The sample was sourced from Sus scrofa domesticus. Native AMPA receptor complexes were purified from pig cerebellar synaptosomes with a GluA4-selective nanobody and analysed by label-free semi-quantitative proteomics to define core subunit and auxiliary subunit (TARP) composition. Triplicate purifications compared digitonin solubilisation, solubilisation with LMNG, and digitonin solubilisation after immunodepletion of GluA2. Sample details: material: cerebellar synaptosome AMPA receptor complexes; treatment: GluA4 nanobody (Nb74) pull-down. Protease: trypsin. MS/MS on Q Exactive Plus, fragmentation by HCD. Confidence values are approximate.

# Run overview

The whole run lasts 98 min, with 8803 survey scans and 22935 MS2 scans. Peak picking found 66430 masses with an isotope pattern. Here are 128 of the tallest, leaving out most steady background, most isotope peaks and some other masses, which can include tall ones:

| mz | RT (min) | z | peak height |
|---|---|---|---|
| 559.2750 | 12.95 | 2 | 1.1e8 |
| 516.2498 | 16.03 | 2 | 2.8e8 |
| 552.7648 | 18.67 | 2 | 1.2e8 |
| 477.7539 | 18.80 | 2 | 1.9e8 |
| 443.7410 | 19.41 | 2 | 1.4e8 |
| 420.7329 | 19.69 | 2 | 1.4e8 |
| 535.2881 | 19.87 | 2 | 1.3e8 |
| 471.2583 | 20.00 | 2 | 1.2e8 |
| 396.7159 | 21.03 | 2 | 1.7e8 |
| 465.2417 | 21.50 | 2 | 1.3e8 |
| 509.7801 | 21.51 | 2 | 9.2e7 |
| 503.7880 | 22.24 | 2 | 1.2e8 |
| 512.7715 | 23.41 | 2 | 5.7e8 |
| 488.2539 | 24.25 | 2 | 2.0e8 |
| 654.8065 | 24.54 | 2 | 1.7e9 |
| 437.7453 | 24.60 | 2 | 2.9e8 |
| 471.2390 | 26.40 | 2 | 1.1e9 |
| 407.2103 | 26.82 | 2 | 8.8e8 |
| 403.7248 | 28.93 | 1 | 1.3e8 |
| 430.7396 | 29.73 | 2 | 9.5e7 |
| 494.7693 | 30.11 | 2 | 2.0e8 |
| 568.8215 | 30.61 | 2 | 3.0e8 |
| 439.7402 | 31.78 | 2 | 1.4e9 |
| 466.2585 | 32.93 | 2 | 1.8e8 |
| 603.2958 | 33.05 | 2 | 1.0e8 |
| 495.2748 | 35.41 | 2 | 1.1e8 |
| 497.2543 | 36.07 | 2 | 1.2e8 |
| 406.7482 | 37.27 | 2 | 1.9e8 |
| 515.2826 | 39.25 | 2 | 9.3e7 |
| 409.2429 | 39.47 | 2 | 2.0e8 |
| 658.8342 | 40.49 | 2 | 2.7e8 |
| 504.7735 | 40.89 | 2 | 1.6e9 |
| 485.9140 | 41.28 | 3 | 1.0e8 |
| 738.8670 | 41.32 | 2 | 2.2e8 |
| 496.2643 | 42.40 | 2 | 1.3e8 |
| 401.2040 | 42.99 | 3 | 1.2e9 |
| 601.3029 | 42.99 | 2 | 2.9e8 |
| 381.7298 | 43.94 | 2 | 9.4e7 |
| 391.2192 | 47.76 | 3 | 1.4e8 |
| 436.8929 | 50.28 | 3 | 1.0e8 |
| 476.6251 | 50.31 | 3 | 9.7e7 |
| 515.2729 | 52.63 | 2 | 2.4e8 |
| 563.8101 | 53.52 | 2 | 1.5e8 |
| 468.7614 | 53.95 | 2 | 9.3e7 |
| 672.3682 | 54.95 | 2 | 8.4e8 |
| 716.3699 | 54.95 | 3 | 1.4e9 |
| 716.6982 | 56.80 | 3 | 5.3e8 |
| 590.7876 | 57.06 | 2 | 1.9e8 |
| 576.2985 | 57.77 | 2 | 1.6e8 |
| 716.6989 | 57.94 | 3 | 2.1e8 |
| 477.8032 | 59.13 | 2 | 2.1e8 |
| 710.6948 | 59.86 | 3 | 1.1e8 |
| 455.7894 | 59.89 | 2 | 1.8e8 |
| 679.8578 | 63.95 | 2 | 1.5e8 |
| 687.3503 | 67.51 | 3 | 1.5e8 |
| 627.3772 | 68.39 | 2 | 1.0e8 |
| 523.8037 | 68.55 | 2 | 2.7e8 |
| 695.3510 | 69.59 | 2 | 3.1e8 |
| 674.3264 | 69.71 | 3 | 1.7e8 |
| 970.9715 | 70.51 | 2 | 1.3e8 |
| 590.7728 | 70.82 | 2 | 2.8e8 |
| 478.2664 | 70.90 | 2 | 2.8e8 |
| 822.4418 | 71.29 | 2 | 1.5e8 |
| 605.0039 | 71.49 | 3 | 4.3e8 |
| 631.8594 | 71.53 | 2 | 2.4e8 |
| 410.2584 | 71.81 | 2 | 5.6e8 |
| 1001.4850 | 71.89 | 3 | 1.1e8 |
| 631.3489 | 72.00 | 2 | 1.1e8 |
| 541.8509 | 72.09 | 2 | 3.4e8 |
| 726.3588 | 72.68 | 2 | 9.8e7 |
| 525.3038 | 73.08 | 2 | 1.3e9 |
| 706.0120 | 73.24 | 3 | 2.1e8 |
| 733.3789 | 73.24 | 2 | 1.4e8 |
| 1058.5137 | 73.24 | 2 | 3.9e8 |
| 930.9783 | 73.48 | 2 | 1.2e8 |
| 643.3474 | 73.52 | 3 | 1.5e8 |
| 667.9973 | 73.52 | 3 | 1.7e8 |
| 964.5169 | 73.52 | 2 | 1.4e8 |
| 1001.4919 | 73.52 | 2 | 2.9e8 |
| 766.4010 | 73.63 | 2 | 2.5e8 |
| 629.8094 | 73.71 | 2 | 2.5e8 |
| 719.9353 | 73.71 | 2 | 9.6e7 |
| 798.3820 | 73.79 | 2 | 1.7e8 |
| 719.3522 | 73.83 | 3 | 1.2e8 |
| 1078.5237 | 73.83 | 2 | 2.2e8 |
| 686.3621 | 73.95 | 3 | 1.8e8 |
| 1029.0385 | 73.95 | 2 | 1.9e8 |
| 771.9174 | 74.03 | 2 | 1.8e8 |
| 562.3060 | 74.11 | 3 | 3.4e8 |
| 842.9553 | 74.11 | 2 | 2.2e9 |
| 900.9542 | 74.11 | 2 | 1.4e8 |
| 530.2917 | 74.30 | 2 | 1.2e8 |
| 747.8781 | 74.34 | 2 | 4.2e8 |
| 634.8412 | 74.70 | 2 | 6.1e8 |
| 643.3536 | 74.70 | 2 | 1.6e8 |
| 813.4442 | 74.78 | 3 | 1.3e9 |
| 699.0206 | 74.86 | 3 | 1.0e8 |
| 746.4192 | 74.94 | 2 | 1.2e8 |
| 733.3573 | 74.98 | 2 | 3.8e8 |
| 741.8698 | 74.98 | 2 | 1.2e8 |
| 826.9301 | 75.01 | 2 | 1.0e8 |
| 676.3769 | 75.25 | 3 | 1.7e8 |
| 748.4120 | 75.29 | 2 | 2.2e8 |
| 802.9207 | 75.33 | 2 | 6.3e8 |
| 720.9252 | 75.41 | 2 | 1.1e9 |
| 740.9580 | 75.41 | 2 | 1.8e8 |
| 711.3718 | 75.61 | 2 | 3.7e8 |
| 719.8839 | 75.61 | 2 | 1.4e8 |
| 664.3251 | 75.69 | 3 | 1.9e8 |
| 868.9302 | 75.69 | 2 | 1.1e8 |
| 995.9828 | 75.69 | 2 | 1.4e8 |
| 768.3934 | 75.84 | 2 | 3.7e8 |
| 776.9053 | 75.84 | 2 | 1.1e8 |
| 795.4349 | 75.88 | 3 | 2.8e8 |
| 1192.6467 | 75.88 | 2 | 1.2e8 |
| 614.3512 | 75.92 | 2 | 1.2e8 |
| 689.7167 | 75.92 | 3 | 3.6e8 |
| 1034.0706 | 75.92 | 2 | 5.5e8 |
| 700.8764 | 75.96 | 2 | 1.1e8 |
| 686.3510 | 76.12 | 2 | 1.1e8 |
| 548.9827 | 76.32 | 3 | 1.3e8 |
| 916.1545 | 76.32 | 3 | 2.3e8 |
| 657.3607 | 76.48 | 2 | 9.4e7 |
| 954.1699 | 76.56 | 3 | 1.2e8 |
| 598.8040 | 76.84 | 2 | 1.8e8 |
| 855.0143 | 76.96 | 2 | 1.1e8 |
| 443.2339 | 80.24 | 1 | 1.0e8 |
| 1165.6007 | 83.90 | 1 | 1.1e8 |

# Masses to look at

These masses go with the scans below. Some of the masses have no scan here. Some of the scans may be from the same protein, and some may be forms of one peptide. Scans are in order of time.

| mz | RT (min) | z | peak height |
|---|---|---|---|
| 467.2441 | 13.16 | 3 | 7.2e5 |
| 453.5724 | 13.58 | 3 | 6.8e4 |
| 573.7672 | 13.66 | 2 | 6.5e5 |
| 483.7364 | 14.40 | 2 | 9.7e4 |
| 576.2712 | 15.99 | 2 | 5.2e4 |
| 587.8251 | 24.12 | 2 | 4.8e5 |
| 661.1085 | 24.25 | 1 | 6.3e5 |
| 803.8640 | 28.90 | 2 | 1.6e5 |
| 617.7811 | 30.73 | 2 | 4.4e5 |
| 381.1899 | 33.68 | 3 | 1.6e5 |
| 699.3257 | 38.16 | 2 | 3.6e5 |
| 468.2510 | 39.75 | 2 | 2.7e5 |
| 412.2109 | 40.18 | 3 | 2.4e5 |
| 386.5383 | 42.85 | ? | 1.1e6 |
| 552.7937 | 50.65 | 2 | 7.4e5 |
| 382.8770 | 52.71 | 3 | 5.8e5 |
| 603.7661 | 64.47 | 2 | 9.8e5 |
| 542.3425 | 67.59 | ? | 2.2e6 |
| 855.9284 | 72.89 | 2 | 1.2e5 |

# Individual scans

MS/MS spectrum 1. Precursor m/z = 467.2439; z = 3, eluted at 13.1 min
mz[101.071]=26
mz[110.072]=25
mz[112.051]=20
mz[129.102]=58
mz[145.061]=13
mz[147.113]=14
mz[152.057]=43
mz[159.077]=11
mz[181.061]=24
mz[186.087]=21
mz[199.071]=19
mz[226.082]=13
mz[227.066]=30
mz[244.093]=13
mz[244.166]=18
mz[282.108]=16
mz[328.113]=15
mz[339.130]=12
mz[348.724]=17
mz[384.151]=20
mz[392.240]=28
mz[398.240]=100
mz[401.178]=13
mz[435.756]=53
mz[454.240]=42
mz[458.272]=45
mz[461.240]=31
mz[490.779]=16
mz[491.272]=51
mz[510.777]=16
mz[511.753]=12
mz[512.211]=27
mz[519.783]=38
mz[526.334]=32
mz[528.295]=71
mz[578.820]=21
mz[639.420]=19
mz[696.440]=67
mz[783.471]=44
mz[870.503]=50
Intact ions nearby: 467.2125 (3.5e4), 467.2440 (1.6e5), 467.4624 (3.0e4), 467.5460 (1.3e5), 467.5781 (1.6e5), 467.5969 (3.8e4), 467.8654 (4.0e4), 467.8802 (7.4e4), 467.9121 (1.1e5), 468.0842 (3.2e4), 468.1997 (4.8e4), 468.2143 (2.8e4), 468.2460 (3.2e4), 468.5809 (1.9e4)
Peptide call: QDTGQSSGLKPGPK
Match confidence: very strong, 99%
Annotation:
a_1+	101.071
y_1-H2O+	129.102
internal-SG	145.061
y_1+	147.113
internal-TG	159.077
internal-GQ	186.087
b_2-H2O+	226.082
b_2-NH3+	227.066
b_2+	244.093
y_2+	244.166
b_3-NH3+	328.113
y_7++	348.724
b_4-H2O+	384.151
y_8++	392.240
y_4+	398.240
y_9++	435.756
parent-H2O+++	461.240
y_10-H2O++	490.779
y_10-NH3++	491.272
b_5-H2O+	512.211
y_11-NH3++	519.783
y_5+	526.334
y_11++	528.295
y_12++	578.820
y_6+	639.420
y_7+	696.440
y_8+	783.471
y_9+	870.503

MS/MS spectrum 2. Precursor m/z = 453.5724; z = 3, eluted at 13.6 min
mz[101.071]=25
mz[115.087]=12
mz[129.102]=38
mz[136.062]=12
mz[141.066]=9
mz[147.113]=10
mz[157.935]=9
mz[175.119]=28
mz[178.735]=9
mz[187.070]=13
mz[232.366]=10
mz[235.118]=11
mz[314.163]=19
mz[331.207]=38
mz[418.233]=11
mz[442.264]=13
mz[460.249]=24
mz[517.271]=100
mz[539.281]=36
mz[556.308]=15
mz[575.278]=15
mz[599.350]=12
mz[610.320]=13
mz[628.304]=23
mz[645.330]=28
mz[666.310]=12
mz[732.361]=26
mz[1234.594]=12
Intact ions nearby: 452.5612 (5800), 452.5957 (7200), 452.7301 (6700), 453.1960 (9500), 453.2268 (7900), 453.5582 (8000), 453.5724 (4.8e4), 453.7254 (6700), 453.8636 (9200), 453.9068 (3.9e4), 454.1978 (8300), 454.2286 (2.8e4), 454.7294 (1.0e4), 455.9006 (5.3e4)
Peptide call: KVVDNASQGEGVR
Match confidence: very strong, 99%
Annotation:
Imm-Q	101.071
y_1+	175.119
internal-GE	187.070
y_6-H2O++	314.163
y_3+	331.207
b_4+	442.264
y_4+	460.249
y_5+	517.271
b_5-NH3+	539.281
b_5+	556.308
b_6-NH3+	610.320
y_6-NH3+	628.304
y_6+	645.330
y_7+	732.361

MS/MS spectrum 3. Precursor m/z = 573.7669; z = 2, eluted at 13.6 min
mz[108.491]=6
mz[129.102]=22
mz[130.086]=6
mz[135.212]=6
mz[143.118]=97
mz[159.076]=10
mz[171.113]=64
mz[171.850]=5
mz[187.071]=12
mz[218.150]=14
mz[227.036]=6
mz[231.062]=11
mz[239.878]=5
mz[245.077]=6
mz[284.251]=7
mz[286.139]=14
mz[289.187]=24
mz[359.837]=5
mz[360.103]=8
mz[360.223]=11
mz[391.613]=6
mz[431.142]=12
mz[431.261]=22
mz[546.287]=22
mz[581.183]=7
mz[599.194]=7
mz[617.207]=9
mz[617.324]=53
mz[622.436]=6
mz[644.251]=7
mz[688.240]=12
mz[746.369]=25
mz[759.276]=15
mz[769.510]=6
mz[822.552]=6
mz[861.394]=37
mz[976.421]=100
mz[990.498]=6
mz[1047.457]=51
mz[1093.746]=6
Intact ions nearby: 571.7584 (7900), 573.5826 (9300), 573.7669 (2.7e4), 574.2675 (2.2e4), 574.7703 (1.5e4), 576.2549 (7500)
Peptide call: VADDEADAAAAK
Match confidence: very strong, 99%
Annotation:
y_1-H2O+	129.102
y_1-NH3+	130.086
a_2+	143.118
internal-AD-CO	159.076
b_2+	171.113
internal-AD	187.071
y_2+	218.150
internal-DD	231.062
internal-DE	245.077
b_3+	286.139
y_3+	289.187
internal-DDE	360.103
y_4+	360.223
internal-ADDE	431.142
y_5+	431.261
y_6+	546.287
y_7+	617.324
y_8+	746.369
y_9+	861.394
y_10+	976.421
y_11+	1047.457

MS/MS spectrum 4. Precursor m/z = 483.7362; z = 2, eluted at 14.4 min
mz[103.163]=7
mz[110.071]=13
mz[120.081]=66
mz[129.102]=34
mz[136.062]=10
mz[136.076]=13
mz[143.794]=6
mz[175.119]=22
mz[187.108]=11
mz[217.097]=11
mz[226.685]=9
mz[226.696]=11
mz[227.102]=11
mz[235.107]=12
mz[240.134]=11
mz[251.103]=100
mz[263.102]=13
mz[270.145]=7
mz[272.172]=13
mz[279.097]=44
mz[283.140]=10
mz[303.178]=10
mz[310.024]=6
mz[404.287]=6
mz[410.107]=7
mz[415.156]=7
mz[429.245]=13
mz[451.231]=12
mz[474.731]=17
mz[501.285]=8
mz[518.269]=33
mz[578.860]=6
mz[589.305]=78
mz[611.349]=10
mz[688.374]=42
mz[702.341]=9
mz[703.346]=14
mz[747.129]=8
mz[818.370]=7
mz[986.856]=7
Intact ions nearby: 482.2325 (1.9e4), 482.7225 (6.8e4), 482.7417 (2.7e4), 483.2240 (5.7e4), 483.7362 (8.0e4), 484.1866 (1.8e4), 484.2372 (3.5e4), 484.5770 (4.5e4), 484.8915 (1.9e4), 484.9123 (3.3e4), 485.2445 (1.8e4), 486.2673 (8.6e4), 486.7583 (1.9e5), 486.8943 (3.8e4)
Peptide call: DYVATNQR
Match confidence: very strong, 99%
Annotation:
Imm-Y	136.076
y_1+	175.119
a_2+	251.103
b_2+	279.097
y_2+	303.178
parent-H2O++	474.731
y_4+	518.269
y_5+	589.305
y_6+	688.374

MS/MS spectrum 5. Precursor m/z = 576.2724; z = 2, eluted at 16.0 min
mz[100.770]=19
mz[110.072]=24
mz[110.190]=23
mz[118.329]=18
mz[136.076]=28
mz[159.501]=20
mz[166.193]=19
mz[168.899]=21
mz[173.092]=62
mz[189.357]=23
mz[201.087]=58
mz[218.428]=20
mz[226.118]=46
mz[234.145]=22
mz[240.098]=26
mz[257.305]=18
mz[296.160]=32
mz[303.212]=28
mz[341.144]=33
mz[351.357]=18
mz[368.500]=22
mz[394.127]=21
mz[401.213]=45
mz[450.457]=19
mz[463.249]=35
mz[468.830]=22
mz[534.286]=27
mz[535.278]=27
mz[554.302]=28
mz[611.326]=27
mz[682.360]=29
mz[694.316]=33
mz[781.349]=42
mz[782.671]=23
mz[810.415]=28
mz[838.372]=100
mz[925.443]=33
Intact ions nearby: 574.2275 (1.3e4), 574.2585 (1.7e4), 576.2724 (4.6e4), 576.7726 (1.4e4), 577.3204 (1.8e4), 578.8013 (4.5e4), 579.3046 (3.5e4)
Peptide call: EALGSC[+57.0215]ASAASK
Match confidence: very strong, 99%
Annotation:
a_2+	173.092
b_2+	201.087
y_2+	234.145
b_3-H2O+	296.160
y_5+	463.249
y_6+	534.286
y_7+	694.316
y_8+	781.349
y_9+	838.372

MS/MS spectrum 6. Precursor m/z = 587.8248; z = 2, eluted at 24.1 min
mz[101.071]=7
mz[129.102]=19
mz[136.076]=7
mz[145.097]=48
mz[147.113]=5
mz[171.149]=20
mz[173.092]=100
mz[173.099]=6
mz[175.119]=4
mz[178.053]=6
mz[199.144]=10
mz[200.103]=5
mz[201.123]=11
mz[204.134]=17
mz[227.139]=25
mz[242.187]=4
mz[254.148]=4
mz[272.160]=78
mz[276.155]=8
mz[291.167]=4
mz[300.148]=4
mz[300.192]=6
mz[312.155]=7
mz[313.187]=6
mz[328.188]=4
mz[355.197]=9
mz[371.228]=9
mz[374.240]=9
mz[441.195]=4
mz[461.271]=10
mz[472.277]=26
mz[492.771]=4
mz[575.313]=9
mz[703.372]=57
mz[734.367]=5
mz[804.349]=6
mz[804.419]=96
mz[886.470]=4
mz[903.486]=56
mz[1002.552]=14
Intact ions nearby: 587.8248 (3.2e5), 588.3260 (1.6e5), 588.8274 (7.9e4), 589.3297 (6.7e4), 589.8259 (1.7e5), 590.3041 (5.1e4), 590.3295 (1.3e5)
Peptide call: TAVVTGANSGIGK
Match confidence: very strong, 99%
Annotation:
y_1-H2O+	129.102
a_2+	145.097
y_1+	147.113
internal-VV-CO	171.149
b_2+	173.092
internal-VV	199.144
internal-VT	201.123
y_2+	204.134
b_3-H2O+	254.148
b_3+	272.160
y_3-NH3+	300.192
b_4+	371.228
y_4+	374.240
y_5+	461.271
b_5+	472.277
y_11-H2O++	492.771
y_6+	575.313
y_8+	703.372
y_9+	804.419
y_10-NH3+	886.470
y_10+	903.486
y_11+	1002.552

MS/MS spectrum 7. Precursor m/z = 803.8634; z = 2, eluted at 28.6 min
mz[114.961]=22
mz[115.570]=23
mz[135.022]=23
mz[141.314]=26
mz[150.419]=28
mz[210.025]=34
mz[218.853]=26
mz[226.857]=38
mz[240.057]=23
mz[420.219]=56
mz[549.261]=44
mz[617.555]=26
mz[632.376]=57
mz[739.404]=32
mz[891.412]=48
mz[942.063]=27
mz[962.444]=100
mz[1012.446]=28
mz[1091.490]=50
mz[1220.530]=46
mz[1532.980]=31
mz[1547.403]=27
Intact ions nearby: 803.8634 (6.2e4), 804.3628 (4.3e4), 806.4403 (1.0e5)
Peptide call: LSGEEEAENVEGTSR
Match confidence: strong, 90%
Annotation:
y_4+	420.219
y_5+	549.261
y_8+	891.412
y_9+	962.444
y_10+	1091.490
y_11+	1220.530

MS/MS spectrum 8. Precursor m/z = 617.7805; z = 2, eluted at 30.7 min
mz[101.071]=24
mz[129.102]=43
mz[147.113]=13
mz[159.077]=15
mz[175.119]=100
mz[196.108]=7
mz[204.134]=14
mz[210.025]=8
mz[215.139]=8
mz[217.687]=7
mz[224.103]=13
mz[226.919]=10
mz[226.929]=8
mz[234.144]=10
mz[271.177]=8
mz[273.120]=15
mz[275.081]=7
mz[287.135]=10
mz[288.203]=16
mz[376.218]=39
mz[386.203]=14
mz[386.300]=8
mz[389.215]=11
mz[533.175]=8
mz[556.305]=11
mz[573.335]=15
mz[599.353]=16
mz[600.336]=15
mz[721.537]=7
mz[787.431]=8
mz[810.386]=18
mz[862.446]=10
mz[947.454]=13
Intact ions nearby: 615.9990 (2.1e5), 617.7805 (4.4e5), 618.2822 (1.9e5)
Peptide call: no reliable match

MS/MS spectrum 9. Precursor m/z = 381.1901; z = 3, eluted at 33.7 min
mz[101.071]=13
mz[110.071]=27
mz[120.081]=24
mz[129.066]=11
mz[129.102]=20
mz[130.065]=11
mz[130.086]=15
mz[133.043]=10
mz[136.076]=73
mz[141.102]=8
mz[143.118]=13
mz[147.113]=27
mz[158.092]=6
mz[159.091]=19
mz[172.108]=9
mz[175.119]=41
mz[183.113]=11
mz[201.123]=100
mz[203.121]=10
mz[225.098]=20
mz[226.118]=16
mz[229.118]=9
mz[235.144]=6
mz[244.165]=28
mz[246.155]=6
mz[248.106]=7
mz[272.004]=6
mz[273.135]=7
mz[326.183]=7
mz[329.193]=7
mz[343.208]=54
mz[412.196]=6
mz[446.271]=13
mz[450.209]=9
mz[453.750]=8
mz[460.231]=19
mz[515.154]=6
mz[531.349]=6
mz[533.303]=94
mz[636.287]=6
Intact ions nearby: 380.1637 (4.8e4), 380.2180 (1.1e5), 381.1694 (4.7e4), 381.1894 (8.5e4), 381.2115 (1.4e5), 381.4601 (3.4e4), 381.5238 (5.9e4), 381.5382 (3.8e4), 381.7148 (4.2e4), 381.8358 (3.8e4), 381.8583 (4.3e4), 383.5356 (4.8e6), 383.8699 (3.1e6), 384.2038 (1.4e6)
Peptide call: SHPQWYPAR
Match confidence: very strong, 99%
Annotation:
Imm-Q	101.071
Imm-H	110.071
Imm-Y	136.076
y_1-NH3+	158.092
Imm-W	159.091
y_3++	172.108
y_1+	175.119
b_2+	225.098
y_2+	246.155
y_3-NH3+	326.183
y_3+	343.208
internal-PQW	412.196
b_4+	450.209
b_5+	636.287

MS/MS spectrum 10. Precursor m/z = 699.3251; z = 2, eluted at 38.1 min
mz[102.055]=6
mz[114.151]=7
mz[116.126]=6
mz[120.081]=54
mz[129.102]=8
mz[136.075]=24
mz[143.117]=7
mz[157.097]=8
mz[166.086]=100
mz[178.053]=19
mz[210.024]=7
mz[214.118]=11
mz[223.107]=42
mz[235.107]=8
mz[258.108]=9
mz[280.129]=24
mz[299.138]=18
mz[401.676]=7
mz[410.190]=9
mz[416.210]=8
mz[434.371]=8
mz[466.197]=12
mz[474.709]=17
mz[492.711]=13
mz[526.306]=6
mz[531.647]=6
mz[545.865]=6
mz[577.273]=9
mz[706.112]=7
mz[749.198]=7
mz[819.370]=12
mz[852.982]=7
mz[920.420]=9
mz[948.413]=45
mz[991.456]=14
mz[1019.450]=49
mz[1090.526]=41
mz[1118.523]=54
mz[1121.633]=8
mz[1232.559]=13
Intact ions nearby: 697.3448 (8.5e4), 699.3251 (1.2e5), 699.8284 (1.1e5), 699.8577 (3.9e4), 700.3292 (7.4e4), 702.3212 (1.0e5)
Peptide call: YRQENQEAVGGF
Match confidence: very strong, 99%
Annotation:
Imm-E	102.055
Imm-F	120.081
internal-VG-CO	129.102
Imm-Y	136.075
internal-VG	157.097
y_1+	166.086
internal-VGG	214.118
y_2+	223.107
internal-QE	258.108
y_3+	280.129
b_6-NH3++	401.676
b_6++	410.190
b_7-NH3++	466.197
b_7++	474.709
b_4+	577.273
b_6+	819.370
a_7+	920.420
b_7+	948.413
a_8+	991.456
b_8+	1019.450
a_9+	1090.526
b_9+	1118.523
b_11+	1232.559

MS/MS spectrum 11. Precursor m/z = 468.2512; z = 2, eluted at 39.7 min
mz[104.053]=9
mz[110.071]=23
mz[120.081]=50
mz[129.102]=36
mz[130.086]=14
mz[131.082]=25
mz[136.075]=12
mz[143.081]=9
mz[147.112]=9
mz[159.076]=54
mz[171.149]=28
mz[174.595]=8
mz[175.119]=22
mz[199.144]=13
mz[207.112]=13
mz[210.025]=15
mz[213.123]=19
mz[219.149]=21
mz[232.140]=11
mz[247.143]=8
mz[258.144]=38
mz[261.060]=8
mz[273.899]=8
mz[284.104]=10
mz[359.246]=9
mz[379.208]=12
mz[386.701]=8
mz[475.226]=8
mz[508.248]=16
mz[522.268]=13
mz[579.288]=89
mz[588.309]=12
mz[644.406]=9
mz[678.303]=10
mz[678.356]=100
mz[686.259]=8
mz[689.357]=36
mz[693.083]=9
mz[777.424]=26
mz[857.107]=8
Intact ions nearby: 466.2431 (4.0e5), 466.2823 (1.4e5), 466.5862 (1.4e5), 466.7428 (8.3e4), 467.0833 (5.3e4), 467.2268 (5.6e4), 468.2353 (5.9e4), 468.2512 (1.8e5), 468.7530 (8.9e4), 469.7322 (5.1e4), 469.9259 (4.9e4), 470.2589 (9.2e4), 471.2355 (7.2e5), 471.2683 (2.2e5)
Peptide call: SAVVAEFGR
Match confidence: very strong, 99%
Annotation:
Imm-F	120.081
a_2+	131.082
b_2+	159.076
internal-VV-CO	171.149
y_1+	175.119
internal-VV	199.144
y_2+	232.140
b_3+	258.144
y_3+	379.208
y_4+	508.248
y_5+	579.288
y_6+	678.356
y_7+	777.424

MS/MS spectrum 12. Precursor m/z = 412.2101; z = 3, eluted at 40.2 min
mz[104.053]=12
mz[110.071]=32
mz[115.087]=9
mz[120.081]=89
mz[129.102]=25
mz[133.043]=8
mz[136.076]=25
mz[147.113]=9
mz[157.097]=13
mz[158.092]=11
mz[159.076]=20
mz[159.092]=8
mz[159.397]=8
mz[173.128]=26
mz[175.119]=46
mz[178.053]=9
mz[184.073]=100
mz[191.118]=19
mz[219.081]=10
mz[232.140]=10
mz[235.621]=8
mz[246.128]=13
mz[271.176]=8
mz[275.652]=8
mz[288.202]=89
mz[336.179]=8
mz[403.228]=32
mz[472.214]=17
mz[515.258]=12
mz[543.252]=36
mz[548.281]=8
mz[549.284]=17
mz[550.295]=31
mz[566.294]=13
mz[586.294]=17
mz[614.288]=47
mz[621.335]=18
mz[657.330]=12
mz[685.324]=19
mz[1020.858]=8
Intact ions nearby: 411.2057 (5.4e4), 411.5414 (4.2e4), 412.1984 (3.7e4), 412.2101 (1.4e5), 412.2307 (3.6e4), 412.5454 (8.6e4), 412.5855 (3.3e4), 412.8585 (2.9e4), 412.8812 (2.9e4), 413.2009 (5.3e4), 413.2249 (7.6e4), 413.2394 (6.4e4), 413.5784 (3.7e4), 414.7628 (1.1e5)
Peptide call: ERGEAAAFDLR
Match confidence: very strong, 99%
Annotation:
Imm-F	120.081
y_1-NH3+	158.092
y_1+	175.119
y_2-NH3+	271.176
y_4++	275.652
y_2+	288.202
y_3+	403.228
b_4+	472.214
a_5+	515.258
b_5+	543.252
y_4+	550.295
a_6+	586.294
b_6+	614.288
y_5+	621.335
a_7+	657.330
b_7+	685.324

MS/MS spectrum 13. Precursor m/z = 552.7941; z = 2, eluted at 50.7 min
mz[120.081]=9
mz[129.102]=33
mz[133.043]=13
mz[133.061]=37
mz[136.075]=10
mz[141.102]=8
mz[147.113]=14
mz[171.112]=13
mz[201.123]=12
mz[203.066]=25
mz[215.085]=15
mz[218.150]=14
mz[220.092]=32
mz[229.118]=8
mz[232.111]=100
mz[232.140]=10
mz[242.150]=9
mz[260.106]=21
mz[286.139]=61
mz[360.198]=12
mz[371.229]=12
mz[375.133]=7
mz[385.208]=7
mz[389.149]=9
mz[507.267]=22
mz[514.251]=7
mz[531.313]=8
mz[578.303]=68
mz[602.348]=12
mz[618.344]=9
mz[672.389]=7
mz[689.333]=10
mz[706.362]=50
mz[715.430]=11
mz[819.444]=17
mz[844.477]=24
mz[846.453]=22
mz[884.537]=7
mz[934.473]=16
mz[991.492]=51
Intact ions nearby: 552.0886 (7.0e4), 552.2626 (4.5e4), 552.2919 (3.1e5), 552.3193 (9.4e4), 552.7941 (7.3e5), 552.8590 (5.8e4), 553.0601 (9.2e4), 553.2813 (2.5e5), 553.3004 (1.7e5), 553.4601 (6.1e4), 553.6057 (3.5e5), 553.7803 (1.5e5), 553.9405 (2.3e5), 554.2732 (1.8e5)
Peptide call: IGDLQAFQGR
Match confidence: very strong, 99%
Annotation:
Imm-F	120.081
b_2+	171.112
internal-DL-CO	201.123
internal-DL	229.118
y_2+	232.140
internal-LQ	242.150
b_3+	286.139
y_3+	360.198
y_4+	507.267
y_5+	578.303
y_6-NH3+	689.333
y_6+	706.362
y_7+	819.444
y_8+	934.473
y_9+	991.492

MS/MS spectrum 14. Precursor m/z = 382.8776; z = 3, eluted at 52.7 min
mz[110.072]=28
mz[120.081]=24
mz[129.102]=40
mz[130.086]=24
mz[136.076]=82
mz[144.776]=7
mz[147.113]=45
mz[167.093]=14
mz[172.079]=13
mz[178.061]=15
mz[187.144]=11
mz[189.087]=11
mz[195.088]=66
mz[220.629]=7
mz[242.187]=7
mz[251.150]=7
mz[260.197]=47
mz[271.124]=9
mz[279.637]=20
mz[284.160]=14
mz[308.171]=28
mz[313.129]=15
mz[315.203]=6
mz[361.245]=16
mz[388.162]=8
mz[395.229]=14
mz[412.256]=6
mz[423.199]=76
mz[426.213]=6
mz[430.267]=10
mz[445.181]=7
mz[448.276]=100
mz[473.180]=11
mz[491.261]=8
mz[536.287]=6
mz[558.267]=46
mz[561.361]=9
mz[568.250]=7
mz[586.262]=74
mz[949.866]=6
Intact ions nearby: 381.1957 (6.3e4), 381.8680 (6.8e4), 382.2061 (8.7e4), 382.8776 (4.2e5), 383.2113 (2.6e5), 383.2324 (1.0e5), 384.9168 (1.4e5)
Peptide call: GHLDYLSTLK
Match confidence: very strong, 99%
Annotation:
Imm-H	110.072
y_1-H2O+	129.102
y_1-NH3+	130.086
Imm-Y	136.076
y_1+	147.113
a_2+	167.093
internal-ST	189.087
b_2+	195.088
y_2-H2O+	242.187
internal-HL	251.150
y_2+	260.197
b_3+	308.171
y_3+	361.245
b_4+	423.199
y_4-H2O+	430.267
y_4+	448.276
a_5+	558.267
y_5+	561.361
b_5-H2O+	568.250
b_5+	586.262

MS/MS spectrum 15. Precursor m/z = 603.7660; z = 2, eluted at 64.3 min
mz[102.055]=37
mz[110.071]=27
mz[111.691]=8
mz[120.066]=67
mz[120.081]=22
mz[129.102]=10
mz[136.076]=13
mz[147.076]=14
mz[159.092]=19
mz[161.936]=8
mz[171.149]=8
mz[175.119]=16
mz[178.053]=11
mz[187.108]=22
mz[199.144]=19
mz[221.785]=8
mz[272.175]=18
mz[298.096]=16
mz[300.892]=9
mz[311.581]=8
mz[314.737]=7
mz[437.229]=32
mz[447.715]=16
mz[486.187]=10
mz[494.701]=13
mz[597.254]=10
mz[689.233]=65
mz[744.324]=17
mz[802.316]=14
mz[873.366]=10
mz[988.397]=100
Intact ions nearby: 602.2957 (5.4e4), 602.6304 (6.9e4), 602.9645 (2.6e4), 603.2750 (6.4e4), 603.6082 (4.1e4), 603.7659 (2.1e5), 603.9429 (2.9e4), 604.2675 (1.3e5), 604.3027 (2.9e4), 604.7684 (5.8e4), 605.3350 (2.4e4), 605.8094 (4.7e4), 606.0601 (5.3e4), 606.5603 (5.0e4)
Peptide call: WIHC[+57.0215]FEDVT
Match confidence: very strong, 99%
Annotation:
y_1-H2O+	102.055
Imm-H	110.071
y_1+	120.066
Imm-F	120.081
Imm-W	159.092
a_2+	272.175
internal-HC[+57.0215]	298.096
b_3+	437.229
b_7++	494.701
b_4+	597.254
b_5+	744.324
b_6+	873.366
b_7+	988.397

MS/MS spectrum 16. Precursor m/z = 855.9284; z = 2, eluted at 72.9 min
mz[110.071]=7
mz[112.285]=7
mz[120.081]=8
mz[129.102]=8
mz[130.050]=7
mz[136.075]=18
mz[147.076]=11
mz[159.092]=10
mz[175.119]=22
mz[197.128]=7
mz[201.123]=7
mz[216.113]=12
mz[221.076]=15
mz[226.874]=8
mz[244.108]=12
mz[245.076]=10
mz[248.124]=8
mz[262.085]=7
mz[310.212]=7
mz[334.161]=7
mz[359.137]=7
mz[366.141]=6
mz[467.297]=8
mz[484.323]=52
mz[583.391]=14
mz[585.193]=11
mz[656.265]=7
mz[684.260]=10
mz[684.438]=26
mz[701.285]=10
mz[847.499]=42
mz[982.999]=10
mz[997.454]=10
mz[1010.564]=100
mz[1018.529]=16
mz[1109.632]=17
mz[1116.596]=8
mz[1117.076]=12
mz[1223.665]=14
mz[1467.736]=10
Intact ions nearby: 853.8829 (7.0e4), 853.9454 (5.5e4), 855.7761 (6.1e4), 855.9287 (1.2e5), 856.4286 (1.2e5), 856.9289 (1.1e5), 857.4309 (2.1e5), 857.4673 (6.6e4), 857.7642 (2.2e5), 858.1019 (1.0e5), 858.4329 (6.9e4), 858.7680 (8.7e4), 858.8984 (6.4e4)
Peptide call: GWDENVYYTVPLVR
Match confidence: very strong, 99%
Annotation:
Imm-Y	136.075
Imm-W	159.092
y_1+	175.119
internal-VP	197.128
internal-TV	201.123
a_2+	216.113
b_2+	244.108
internal-DE	245.076
internal-VPL	310.212
b_3+	359.137
y_4-NH3+	467.297
y_4+	484.323
y_5+	583.391
b_5-NH3+	585.193
b_6-NH3+	684.260
y_6+	684.438
b_6+	701.285
y_7+	847.499
y_8+	1010.564
y_9+	1109.632
y_10+	1223.665
y_12+	1467.736

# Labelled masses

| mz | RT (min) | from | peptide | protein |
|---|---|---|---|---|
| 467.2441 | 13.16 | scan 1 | QDTGQSSGLKPGPK | Non-lysosomal glucosylceramidase (A0A8D0SP60) |
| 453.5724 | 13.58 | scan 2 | KVVDNASQGEGVR | SMG1 |
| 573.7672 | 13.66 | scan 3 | VADDEADAAAAK | SLC3A2 |
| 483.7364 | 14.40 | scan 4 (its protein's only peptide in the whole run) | DYVATNQR | C2H19orf25 (rests on one peptide) |
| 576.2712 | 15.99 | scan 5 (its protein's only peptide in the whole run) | EALGSC[+57.0215]ASAASK | SLC7A2 (rests on one peptide) |
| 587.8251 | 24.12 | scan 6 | TAVVTGANSGIGK | DHRS13 |
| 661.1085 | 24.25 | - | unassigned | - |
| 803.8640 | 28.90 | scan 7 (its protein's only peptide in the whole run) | LSGEEEAENVEGTSR | BORCS6 (rests on one peptide) |
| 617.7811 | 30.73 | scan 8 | unassigned | - |
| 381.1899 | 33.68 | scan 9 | SHPQWYPAR | Very-long-chain enoyl-CoA reductase (A0A4X1V5C3) |
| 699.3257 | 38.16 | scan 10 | YRQENQEAVGGF | NIPSNAP1 |
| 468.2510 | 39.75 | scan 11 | SAVVAEFGR | COMM domain-containing protein 2 (A0A480M9T9) |
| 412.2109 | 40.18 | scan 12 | ERGEAAAFDLR | DHRS13 |
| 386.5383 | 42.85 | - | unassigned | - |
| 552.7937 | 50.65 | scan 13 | IGDLQAFQGR | SLC3A2 |
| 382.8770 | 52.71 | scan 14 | GHLDYLSTLK | SLC3A2 |
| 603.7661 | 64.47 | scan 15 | WIHC[+57.0215]FEDVT | GNAO1 |
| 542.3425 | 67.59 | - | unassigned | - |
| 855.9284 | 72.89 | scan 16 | GWDENVYYTVPLVR | NIPSNAP1 |

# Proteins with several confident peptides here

- Scans 3, 13 and 14: 3 peptides of Solute carrier family 3 member 2 (SLC3A2, A0A8D1XIQ2). These scans cover residues 48-59, 126-135 and 145-154 of its 626 residues.
- Scans 6 and 12: 2 peptides of Dehydrogenase/reductase SDR family member 13 (DHRS13, A0A8D1IQZ3). These scans cover residues 123-135 and 156-166 of its 462 residues.
- Scans 10 and 16: 2 peptides of Nipsnap homolog 1 (NIPSNAP1, A0A4X1VCJ1). These scans cover residues 256-267 and 301-314 of its 330 residues.